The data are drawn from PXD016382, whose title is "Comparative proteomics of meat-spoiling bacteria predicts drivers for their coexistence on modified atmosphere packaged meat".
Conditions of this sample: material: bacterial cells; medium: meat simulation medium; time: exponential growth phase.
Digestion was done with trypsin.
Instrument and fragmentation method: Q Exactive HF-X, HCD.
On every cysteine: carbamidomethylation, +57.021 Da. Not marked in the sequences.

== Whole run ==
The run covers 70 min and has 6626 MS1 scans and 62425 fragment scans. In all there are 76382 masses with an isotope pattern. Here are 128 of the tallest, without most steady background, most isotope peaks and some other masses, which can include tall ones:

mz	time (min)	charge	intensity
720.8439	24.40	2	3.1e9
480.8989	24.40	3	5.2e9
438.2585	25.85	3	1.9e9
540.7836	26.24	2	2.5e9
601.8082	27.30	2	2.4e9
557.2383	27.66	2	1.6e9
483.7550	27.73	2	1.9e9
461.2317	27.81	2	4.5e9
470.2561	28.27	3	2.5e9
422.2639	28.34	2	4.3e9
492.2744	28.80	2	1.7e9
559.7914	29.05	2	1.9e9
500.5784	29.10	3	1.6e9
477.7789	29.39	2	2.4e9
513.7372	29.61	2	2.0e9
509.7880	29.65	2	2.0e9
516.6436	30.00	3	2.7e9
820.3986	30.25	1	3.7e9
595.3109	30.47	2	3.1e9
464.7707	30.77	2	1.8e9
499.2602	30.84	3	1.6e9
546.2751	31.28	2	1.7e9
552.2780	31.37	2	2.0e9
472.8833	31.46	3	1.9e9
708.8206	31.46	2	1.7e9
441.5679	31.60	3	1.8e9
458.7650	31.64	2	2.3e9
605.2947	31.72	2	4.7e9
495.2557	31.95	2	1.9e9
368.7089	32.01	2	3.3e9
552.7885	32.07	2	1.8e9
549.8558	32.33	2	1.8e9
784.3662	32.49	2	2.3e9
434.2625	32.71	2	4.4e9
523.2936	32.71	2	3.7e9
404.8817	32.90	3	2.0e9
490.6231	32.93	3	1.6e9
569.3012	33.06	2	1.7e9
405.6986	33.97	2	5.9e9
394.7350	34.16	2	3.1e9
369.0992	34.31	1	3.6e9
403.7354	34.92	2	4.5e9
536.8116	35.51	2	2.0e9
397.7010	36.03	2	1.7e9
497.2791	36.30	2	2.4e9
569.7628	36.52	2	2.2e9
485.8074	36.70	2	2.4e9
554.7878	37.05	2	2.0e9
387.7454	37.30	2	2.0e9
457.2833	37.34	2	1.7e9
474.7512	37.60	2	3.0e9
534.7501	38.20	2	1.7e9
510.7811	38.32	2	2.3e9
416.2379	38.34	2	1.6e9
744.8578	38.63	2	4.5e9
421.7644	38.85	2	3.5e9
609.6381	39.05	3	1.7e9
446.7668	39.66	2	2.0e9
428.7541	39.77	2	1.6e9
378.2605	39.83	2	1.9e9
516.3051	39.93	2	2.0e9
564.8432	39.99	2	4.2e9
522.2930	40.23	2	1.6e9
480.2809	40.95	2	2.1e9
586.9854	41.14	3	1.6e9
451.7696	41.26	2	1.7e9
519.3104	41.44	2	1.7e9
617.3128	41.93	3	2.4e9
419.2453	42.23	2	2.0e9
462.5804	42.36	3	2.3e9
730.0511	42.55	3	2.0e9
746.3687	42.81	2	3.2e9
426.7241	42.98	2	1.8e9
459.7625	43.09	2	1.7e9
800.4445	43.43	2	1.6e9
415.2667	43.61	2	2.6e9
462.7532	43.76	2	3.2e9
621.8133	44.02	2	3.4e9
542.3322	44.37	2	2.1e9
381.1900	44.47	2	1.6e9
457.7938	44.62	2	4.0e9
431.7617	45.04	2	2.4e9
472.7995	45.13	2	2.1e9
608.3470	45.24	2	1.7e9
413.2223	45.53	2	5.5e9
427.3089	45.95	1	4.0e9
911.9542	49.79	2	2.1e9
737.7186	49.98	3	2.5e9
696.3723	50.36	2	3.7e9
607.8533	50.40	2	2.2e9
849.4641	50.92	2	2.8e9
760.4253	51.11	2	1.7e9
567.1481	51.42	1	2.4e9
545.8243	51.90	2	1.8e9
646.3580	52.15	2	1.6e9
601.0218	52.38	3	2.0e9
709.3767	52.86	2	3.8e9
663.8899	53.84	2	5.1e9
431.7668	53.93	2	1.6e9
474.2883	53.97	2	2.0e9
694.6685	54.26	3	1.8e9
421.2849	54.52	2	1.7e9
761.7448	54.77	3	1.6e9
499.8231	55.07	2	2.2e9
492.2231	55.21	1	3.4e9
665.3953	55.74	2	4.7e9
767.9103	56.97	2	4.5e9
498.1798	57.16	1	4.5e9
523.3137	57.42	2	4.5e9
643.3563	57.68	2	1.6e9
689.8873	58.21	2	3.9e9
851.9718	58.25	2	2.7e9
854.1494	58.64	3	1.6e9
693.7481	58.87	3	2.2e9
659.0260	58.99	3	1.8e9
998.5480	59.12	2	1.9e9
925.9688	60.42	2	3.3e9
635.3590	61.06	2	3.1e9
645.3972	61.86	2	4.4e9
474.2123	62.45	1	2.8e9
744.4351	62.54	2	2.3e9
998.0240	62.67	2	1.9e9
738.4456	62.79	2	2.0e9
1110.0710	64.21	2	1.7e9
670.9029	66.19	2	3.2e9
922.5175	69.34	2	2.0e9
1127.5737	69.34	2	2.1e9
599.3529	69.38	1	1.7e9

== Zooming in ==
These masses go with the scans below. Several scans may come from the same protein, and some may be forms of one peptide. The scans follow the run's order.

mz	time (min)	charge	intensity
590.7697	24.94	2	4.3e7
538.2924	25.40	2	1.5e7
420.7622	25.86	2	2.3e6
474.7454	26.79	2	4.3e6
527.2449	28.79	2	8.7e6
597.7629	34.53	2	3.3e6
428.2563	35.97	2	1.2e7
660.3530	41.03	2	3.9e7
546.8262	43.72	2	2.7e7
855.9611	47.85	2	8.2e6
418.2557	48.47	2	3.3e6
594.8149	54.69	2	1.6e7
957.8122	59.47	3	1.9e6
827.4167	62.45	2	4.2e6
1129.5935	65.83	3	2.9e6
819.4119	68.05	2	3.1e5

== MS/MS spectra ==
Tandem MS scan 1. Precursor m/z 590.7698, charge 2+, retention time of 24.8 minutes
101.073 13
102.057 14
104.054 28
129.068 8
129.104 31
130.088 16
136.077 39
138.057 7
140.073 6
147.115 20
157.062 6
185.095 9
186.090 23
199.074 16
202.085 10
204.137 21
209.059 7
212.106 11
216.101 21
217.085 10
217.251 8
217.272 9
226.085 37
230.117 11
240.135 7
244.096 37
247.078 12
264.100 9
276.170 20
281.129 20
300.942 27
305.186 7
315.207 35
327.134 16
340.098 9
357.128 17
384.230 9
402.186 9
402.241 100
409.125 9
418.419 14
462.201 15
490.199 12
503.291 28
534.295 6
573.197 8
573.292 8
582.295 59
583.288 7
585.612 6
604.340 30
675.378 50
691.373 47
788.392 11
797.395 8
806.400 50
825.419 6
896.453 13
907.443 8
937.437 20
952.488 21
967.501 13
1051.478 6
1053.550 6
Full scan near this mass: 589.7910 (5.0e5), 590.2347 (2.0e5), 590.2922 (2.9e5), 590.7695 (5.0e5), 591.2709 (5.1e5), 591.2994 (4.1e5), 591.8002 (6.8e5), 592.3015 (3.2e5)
Top candidate: ENMDTSTPTGK (confident, 99%)
Protein: Uncharacterized protein (BN424_mp0050, A0A1Z5AWZ3)
Peak identities:
mz,ion
102.057,a1
104.054,Imm-M
129.104,y1-H2O
130.088,y1-NH3
147.115,y1
199.074,internal-DT-H2O
204.137,y2
216.101,a2
217.085,internal-DT
226.085,b2-H2O
244.096,b2
247.078,internal-MD
305.186,y3
357.128,b3-H2O
384.230,y4-H2O
402.241,y4
503.291,y5
573.292,y6-NH3
691.373,y7
788.392,y8-H2O
806.400,y8
937.437,y9
1051.478,y10

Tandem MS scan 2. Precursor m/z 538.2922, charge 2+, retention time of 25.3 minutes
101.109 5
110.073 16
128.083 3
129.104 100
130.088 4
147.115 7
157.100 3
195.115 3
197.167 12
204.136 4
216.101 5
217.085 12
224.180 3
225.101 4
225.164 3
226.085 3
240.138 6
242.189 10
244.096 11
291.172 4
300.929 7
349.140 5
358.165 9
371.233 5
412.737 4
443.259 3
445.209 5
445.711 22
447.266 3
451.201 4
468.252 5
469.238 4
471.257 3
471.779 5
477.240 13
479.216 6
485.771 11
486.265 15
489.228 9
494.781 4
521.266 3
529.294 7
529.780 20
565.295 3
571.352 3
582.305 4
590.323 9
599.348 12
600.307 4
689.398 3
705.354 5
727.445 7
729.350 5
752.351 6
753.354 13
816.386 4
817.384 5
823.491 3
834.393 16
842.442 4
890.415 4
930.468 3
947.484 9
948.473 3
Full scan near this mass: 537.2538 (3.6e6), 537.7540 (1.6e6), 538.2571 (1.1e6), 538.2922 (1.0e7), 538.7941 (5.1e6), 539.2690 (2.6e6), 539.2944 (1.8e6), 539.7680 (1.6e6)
Top candidate: KIEDIKNES (confident, 99%)
Protein: Uncharacterized protein (BN424_mp0050, A0A1Z5AWZ3)
Peak identities:
mz,ion
101.109,a1
217.085,y2-H2O
224.180,b2-H2O
225.164,b2-NH3
242.189,b2
291.172,b5-H2O(2+)
349.140,y3
358.165,internal-IED
371.233,b3
412.737,b7-NH3(2+)
468.252,b4-H2O
469.238,b4-NH3
477.240,y4
485.771,b8(2+)
486.265,b4
529.780,p-NH3(2+)
571.352,a5
590.323,y5
599.348,b5
705.354,y6
727.445,b6
816.386,y7-H2O
834.393,y7
947.484,y8

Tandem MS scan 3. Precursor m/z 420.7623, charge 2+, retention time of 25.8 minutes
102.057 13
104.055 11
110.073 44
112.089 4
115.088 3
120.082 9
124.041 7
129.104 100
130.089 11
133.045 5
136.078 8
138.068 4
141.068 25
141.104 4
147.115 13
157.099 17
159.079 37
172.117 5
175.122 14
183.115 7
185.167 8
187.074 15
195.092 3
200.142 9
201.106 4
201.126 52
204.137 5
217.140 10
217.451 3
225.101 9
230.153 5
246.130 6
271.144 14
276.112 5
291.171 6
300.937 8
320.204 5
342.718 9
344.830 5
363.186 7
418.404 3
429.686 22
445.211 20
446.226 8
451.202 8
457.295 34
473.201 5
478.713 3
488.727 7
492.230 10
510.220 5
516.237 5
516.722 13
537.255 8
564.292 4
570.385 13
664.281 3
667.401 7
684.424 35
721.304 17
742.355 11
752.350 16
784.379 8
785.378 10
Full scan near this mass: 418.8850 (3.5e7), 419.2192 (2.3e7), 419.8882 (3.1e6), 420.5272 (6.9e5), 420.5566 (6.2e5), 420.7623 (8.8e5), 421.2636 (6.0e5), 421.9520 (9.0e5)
Top candidate: GVNIGRPK (possible, 45%); anything else (possible, 55%)
Protein: Uncharacterized protein (BN424_mp0050, A0A1Z5AWZ3), if the peptide is right
Peak identities:
mz,ion
112.089,Imm-R-NH3
129.104,a2
130.089,y1-NH3
147.115,y1
157.099,b2
271.144,b3
342.718,y6(2+)
457.295,y4
570.385,y5
667.401,y6-NH3
684.424,y6
Further peaks fit a co-eluting peptide: GEPSHGMICSGK [z=3] - b2 187.074, y2 204.137, y3 291.171, y4 451.202, y5 564.292, y7 752.350

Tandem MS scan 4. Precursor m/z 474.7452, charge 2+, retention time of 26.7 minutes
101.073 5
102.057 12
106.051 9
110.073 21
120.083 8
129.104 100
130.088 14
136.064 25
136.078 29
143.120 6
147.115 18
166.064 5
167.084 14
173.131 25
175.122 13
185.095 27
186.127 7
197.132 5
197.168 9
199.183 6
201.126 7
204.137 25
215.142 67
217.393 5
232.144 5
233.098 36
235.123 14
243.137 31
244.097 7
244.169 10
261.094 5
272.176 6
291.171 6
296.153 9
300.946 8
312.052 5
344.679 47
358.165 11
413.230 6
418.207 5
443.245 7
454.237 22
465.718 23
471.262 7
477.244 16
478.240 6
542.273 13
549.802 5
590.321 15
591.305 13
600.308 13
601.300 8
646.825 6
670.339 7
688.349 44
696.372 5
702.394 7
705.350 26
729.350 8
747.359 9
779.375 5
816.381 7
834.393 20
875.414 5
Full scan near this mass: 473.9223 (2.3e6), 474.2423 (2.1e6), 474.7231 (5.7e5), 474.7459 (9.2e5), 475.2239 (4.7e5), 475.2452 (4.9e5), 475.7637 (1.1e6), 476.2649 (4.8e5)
Top candidate: IEDIKNES via the M+1 peak (probable, 95%)
Protein: Uncharacterized protein (BN424_mp0050, A0A1Z5AWZ3)
Peak identities:
mz,ion
102.057,Imm-E
106.051,y1
215.142,a2
243.137,b2
291.171,b5-H2O(2+)
358.165,b3
471.262,internal-DIKN
590.321,y5
705.350,y6
816.381,y7-H2O
834.393,y7

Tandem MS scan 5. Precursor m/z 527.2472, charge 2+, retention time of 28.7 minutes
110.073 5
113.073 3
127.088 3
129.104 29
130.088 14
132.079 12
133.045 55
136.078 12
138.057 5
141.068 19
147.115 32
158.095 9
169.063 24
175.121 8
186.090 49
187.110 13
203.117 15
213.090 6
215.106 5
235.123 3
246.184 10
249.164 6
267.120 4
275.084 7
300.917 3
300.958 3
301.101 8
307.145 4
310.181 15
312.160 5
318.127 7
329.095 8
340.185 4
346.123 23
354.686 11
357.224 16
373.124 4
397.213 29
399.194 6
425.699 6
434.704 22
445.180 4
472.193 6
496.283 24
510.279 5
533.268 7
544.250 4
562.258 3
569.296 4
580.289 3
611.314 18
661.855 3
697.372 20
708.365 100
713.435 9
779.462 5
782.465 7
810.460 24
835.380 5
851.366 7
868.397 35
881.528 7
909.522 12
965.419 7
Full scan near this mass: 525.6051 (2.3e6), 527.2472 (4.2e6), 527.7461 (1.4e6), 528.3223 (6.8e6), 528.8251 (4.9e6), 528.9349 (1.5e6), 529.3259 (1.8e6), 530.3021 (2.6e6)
Top candidate: ANCPDVSYK (confident, 99%)
Protein: Corrinoid adenosyltransferase (RAK27_04025, A0AAW9JQP6)
Peak identities:
mz,ion
129.104,y1-H2O
130.088,y1-NH3
133.045,Imm-C(cam)
136.078,Imm-Y
147.115,y1
158.095,a2
169.063,b2-NH3
186.090,b2
187.110,internal-VS
213.090,internal-PD
215.106,internal-DV
275.084,internal-NC
310.181,y2
312.160,internal-PDV
318.127,a3
329.095,b3-NH3
346.123,b3
354.686,y6(2+)
373.124,internal-CPD
397.213,y3
399.194,internal-PDVS
425.699,y7-H2O(2+)
434.704,y7(2+)
472.193,internal-CPDV
496.283,y4
562.258,internal-PDVSY
611.314,y5
708.365,y6
851.366,y7-NH3
868.397,y7
965.419,y8-NH3

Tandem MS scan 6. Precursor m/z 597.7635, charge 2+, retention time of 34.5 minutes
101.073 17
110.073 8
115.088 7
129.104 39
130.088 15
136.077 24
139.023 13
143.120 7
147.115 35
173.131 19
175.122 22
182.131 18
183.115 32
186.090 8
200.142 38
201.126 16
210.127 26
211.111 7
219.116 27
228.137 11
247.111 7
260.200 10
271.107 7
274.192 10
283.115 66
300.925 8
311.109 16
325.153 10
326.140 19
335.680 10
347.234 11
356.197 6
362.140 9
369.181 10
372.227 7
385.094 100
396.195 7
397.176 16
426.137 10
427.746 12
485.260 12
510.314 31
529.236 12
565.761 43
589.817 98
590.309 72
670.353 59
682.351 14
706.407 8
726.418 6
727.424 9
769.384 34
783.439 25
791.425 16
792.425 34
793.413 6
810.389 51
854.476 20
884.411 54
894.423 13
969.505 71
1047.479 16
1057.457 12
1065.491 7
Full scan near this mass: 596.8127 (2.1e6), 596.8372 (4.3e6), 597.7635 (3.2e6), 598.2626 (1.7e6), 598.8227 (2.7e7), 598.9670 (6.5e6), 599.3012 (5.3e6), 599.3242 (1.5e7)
Top candidate: M(ox)YDSGDYSIK (confident, 99%)
Protein: Uncharacterized protein (BN424_mp0050, A0A1Z5AWZ3)
Peak identities:
mz,ion
129.104,y1-H2O
130.088,y1-NH3
136.077,Imm-Y
147.115,y1
247.111,b2-CH4SO
260.200,y2
283.115,a2
311.109,b2
347.234,y3
362.140,b3-CH4SO
426.137,b3
565.761,p-CH4SO(2+)
682.351,y6
769.384,y7
884.411,y8
1047.479,y9

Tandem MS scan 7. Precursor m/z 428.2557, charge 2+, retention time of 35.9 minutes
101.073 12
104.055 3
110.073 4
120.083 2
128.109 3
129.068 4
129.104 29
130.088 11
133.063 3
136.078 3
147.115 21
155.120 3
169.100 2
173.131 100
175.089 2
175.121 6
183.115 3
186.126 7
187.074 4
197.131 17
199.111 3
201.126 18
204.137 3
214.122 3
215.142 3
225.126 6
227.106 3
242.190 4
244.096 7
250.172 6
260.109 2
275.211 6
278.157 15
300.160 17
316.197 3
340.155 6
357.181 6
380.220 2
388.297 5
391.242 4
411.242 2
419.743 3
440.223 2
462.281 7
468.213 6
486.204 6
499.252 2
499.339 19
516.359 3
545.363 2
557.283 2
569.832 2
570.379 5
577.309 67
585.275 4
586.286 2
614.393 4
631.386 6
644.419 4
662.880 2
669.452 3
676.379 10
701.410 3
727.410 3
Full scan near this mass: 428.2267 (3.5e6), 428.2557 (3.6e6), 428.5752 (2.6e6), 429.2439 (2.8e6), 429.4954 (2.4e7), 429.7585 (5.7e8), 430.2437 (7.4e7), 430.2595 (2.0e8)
Top candidate: (pyro)-QLDQLKK (confident, 99%)
Protein: Uncharacterized protein (BN424_mp0050, A0A1Z5AWZ3)
Peak identities:
mz,ion
101.073,Imm-Q
129.104,y1-H2O
130.088,y1-NH3
147.115,y1
197.131,a2
225.126,b2
275.211,y2
316.197,y5(2+)
340.155,b3
388.297,y3
419.743,p-NH3(2+)
440.223,a4
468.213,b4
516.359,y4
631.386,y5

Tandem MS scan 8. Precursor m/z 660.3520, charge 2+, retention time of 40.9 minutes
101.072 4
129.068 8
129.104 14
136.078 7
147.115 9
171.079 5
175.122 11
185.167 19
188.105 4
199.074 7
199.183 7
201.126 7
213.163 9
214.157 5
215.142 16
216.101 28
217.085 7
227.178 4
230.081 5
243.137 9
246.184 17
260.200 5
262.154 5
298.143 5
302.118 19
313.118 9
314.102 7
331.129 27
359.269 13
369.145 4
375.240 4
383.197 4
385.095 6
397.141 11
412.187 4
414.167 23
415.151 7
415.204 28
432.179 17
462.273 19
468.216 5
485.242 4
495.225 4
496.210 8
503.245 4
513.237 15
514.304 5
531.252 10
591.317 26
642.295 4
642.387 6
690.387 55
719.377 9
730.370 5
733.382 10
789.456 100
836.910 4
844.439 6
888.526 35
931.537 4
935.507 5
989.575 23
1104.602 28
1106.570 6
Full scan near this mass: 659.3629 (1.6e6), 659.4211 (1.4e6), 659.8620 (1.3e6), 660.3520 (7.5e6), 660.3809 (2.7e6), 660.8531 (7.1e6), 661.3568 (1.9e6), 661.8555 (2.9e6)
Top candidate: TNDTVVVESISR (confident, 99%)
Protein: Uncharacterized protein (BN424_mp0050, A0A1Z5AWZ3)
Peak identities:
mz,ion
175.122,y1
188.105,a2
199.074,b2-NH3
201.126,internal-TV
216.101,b2
217.085,internal-DT
230.081,internal-ND
262.154,y2
313.118,b3-H2O
314.102,b3-NH3
331.129,b3
375.240,y3
414.167,b4-H2O
415.151,b4-NH3
432.179,b4
462.273,y4
513.237,b5-H2O
531.252,b5
591.317,y5
690.387,y6
789.456,y7
888.526,y8
989.575,y9
1104.602,y10

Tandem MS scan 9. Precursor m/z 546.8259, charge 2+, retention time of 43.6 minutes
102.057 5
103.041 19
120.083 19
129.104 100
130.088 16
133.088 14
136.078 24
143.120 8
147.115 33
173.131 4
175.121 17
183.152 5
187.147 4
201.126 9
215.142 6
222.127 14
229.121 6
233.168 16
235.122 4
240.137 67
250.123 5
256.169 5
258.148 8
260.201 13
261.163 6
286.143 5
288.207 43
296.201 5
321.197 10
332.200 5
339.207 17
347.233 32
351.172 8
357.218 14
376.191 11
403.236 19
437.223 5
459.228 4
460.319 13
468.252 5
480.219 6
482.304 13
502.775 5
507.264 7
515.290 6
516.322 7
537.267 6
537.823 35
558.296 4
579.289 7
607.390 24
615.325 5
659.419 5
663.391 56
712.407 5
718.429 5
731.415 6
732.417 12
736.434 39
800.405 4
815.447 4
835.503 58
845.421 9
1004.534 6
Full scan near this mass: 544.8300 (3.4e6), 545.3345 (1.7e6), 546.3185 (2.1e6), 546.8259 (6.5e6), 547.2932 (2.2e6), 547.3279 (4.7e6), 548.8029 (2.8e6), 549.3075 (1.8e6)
Top candidate: EKVEFISLK (confident, 99%)
Protein: Uncharacterized protein (BN424_mp0050, A0A1Z5AWZ3)
Peak identities:
mz,ion
102.057,a1
120.083,Imm-F
129.104,y1-H2O
130.088,y1-NH3
147.115,y1
173.131,internal-IS-CO
201.126,internal-IS
229.121,internal-VE
233.168,internal-FI-CO
235.122,b4-NH3(2+)
240.137,b2-H2O
258.148,b2
260.201,y2
261.163,internal-FI
339.207,b3-H2O
347.233,y3
357.218,b3
376.191,internal-VEF
460.319,y4
468.252,b4-H2O
482.304,y8(2+)
537.823,p-H2O(2+)
607.390,y5
615.325,b5-H2O
718.429,y6-H2O
736.434,y6
815.447,b7-H2O
835.503,y7

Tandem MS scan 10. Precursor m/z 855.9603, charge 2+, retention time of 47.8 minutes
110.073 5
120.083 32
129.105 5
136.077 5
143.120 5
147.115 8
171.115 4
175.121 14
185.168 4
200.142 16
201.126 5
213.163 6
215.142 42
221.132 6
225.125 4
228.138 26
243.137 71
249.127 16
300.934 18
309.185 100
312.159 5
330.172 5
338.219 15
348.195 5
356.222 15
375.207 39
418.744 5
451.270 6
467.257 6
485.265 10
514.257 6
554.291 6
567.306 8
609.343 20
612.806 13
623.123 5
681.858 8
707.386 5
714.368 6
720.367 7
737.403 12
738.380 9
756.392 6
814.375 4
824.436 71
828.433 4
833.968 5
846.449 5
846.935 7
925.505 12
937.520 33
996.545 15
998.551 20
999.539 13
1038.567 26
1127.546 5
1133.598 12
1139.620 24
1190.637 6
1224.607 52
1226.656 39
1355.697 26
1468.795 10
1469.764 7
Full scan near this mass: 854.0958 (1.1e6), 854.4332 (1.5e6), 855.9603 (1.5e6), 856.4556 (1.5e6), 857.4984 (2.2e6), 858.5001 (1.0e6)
Top candidate: EILESTTISQGTLYR (confident, 99%)
Protein: Uncharacterized protein (BN424_mp0050, A0A1Z5AWZ3)
Peak identities:
mz,ion
136.077,Imm-Y
175.121,y1
201.126,internal-IS
215.142,a2
225.125,b2-H2O
243.137,b2
312.159,internal-LES-H2O
330.172,internal-LES
356.222,b3
451.270,y3
467.257,b4-H2O
485.265,b4
554.291,b5-H2O
609.343,y5
737.403,y6
756.392,b7-H2O
824.436,y7
937.520,y8
1038.567,y9
1139.620,y10
1226.656,y11
1355.697,y12
1468.795,y13

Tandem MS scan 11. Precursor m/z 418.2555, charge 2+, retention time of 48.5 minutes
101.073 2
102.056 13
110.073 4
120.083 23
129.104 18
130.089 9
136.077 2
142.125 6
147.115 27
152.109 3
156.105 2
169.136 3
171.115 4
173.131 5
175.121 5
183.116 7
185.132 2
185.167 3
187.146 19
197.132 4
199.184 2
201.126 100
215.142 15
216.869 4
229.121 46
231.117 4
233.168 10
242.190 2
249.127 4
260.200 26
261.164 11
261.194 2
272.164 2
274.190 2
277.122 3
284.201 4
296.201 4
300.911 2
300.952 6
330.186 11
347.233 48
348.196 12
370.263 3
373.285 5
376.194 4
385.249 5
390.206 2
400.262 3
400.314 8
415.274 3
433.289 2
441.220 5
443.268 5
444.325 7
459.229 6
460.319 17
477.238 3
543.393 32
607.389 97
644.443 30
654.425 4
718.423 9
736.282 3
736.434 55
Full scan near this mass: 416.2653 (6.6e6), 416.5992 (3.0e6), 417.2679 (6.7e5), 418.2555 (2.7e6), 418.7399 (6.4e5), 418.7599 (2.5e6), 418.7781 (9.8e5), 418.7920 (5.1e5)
Relative to scan 9, this peptide measures about 257.14 Da lighter. Shared peaks include that scan's y1, y2, y3, y4, y5 and y6.
Top candidate: VEFISLK (confident, 99%)
Protein: Uncharacterized protein (BN424_mp0050, A0A1Z5AWZ3)
Peak identities:
mz,ion
102.056,Imm-E
120.083,Imm-F
129.104,y1-H2O
130.089,y1-NH3
147.115,y1
201.126,a2
229.121,b2
233.168,internal-FI-CO
242.190,y2-H2O
249.127,internal-EF-CO
260.200,y2
261.164,internal-FI
277.122,internal-EF
347.233,y3
348.196,a3
376.194,b3
390.206,internal-EFI
460.319,y4
477.238,internal-EFIS
607.389,y5
718.423,y6-H2O
736.434,y6

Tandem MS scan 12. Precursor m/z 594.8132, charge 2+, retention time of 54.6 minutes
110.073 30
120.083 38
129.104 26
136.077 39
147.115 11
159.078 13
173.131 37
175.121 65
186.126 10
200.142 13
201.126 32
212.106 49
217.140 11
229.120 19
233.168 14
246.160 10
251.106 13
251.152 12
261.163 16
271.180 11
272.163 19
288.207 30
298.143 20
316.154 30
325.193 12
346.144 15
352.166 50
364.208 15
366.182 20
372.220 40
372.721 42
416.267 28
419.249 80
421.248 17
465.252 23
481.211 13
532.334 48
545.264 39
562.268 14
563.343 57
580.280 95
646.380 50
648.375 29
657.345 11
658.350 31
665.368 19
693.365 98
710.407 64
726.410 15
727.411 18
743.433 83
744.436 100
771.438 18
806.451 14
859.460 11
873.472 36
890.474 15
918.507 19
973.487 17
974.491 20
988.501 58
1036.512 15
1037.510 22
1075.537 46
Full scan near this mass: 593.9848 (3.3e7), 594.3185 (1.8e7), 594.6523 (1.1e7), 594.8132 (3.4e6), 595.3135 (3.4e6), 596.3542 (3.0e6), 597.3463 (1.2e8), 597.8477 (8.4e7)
Top candidate: LSDYFFAVAR (confident, 99%)
Protein: Corrinoid adenosyltransferase (RAK27_04025, A0AAW9JQP6)
Peak identities:
mz,ion
120.083,Imm-F
136.077,Imm-Y
173.131,a2
175.121,y1
201.126,b2
246.160,y2
298.143,b3-H2O
316.154,b3
416.267,y4
465.252,internal-FFAV
563.343,y5
710.407,y6
873.472,y7
988.501,y8
1075.537,y9

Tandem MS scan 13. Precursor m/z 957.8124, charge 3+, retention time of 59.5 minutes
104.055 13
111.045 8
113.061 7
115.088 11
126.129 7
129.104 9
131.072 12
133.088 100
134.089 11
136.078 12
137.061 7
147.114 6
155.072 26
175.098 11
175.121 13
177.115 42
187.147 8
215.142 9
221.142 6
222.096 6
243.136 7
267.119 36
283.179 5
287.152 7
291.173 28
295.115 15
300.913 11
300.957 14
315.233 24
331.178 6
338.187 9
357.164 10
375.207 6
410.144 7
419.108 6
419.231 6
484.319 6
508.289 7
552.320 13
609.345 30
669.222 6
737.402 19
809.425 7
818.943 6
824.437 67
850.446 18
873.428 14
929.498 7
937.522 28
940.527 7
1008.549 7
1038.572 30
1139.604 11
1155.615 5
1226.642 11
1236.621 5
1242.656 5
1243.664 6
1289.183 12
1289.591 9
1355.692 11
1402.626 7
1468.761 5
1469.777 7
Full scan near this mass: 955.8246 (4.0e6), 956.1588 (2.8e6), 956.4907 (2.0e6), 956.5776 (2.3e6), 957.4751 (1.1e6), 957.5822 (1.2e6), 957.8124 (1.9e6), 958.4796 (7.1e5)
Top candidate: MYDSGDYSIKEILESTTISQGTLYR via the M+1 peak (confident, 99%)
Protein: Uncharacterized protein (BN424_mp0050, A0A1Z5AWZ3)
Peak identities:
mz,ion
104.055,Imm-M
136.078,Imm-Y
175.121,y1
267.119,a2
295.115,b2
338.187,y2
410.144,b3
484.319,internal-IKEI
552.320,y4
609.345,y5
669.222,b6
737.402,y6
824.437,y7
937.522,y8
1038.572,y9
1139.604,y10
1226.642,y11
1355.692,y12
1402.626,b12
1468.761,y13

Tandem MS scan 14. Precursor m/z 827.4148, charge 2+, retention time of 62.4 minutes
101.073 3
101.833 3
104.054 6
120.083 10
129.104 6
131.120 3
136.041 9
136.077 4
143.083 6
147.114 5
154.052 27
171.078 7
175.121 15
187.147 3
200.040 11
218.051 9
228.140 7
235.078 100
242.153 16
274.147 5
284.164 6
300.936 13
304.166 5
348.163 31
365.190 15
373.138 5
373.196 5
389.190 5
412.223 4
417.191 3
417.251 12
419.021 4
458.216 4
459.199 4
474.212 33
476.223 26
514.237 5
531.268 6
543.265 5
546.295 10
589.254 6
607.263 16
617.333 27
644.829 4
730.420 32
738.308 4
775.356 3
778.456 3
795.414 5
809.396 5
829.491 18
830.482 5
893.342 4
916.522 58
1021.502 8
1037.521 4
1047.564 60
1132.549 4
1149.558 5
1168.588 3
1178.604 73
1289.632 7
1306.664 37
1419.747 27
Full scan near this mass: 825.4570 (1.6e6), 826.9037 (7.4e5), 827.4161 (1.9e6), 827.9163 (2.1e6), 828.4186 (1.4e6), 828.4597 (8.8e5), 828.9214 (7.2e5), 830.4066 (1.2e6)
Top candidate: AM(ox)LQM(ox)MSVIAELER (confident, 99%)
Protein: Uncharacterized protein (BN424_mp0050, A0A1Z5AWZ3)
Peak identities:
mz,ion
101.073,Imm-Q
104.054,Imm-M
175.121,y1
304.166,y2
389.190,internal-M(ox)LQ
417.251,y3
543.265,b5-CH4SO
546.295,y4
589.254,b5-H2O
607.263,b5
617.333,y5
730.420,y6
738.308,b6
795.414,p-CH4SO(2+)
829.491,y7
916.522,y8
1047.564,y9

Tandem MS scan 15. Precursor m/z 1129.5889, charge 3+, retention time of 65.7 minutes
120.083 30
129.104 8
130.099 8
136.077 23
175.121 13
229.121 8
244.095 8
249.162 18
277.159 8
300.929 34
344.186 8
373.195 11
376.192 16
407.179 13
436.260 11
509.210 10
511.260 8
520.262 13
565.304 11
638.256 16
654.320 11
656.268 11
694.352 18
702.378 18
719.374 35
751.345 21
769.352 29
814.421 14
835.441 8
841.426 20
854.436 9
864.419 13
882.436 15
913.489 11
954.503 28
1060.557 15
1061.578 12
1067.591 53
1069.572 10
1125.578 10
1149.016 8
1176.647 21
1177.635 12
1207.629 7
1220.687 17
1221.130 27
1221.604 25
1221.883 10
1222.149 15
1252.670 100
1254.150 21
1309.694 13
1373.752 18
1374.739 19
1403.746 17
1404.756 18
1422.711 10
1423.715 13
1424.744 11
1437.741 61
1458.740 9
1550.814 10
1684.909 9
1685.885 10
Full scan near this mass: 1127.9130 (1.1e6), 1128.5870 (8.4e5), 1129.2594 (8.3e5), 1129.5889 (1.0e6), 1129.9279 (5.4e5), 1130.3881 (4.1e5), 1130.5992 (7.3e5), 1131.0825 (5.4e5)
Top candidate: IDFYTELPPQIEEFIIP(ox)GGTPVASQLHMAR via the M+1 peak (unlikely, 35%); IDFYTELPPQIEEFIIPGGTPVASQLHM(ox)AR via the M+1 peak (unlikely, 20%); anything else (possible, 45%)
Protein: Corrinoid adenosyltransferase (RAK27_04025, A0AAW9JQP6), if the peptide is right
Peak identities (top candidate):
mz,ion
120.083,Imm-F
136.077,Imm-Y
175.121,y1
229.121,b2
344.186,internal-TEL
376.192,b3
436.260,internal-LPPQ
565.304,internal-PPQIE
694.352,internal-PPQIEE
719.374,y14(2+)
751.345,b6-H2O
769.352,b6
854.436,a7
864.419,b7-H2O
882.436,b7
913.489,y8
1252.670,y23(2+)
1437.741,y14
1550.814,y15

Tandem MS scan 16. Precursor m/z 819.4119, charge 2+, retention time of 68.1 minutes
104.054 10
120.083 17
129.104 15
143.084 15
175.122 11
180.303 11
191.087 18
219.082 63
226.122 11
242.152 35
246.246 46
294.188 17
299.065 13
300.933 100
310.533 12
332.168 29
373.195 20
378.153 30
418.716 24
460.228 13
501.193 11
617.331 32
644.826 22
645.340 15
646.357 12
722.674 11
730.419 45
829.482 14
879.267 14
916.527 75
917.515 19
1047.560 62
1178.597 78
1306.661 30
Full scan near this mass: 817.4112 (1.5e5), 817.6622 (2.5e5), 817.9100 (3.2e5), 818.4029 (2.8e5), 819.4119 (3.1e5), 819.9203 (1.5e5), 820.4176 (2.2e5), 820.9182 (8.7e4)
Relative to scan 14, the neutral mass is about 16.01 Da lighter. Shared peaks include that scan's y1, y5, y6, y7, y8 and y9.
Top candidate: AM(ox)LQMMSVIAELER (probable, 90%)
Protein: Uncharacterized protein (BN424_mp0050, A0A1Z5AWZ3)
Peak identities:
mz,ion
104.054,Imm-M
175.122,y1
191.087,a2
219.082,b2
242.152,internal-LQ
332.168,b3
373.195,internal-LQM
460.228,b4
617.331,y5
644.826,y11-H2O(2+)
730.419,y6
829.482,y7
916.527,y8
1047.560,y9
1178.597,y10
1306.661,y11

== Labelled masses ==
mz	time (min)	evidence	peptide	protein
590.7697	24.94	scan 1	ENMDTSTPTGK	Uncharacterized protein (A0A1Z5AWZ3)
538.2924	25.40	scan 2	KIEDIKNES	Uncharacterized protein (A0A1Z5AWZ3)
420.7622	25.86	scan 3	GVNIGRPK (only a guess)	Uncharacterized protein (A0A1Z5AWZ3), if the peptide is right
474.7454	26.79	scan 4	IEDIKNES via the M+1 peak	Uncharacterized protein (A0A1Z5AWZ3)
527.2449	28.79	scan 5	ANCPDVSYK	Corrinoid adenosyltransferase (A0AAW9JQP6)
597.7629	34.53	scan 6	M(ox)YDSGDYSIK	Uncharacterized protein (A0A1Z5AWZ3)
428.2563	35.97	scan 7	(pyro)-QLDQLKK	Uncharacterized protein (A0A1Z5AWZ3)
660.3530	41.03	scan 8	TNDTVVVESISR	Uncharacterized protein (A0A1Z5AWZ3)
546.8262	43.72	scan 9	EKVEFISLK	Uncharacterized protein (A0A1Z5AWZ3)
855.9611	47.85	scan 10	EILESTTISQGTLYR	Uncharacterized protein (A0A1Z5AWZ3)
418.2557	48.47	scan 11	VEFISLK	Uncharacterized protein (A0A1Z5AWZ3)
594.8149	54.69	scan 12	LSDYFFAVAR	Corrinoid adenosyltransferase (A0AAW9JQP6)
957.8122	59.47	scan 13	MYDSGDYSIKEILESTTISQGTLYR via the M+1 peak	Uncharacterized protein (A0A1Z5AWZ3)
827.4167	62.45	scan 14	AM(ox)LQM(ox)MSVIAELER	Uncharacterized protein (A0A1Z5AWZ3)
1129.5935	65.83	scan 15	IDFYTELPPQIEEFIIP(ox)GGTPVASQLHMAR via the M+1 peak (only a guess)	Corrinoid adenosyltransferase (A0AAW9JQP6), if the peptide is right
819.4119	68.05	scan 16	AM(ox)LQMMSVIAELER	Uncharacterized protein (A0A1Z5AWZ3)

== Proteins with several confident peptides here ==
- Scans 1, 2, 4, 6, 7, 8, 9, 10, 11, 13, 14 and 16: 11 peptides of Uncharacterized protein (BN424_mp0050, A0A1Z5AWZ3). These scans cover residues 18-24, 54-65, 83-116, 153-177 and 186-194 of its 194 residues. Scan 3 may belong here too.
- Scans 5 and 12: 2 peptides of Corrinoid adenosyltransferase (RAK27_04025, A0AAW9JQP6). These scans cover residues 156-165 and 171-179 of its 191 residues. Scan 15 may belong here too.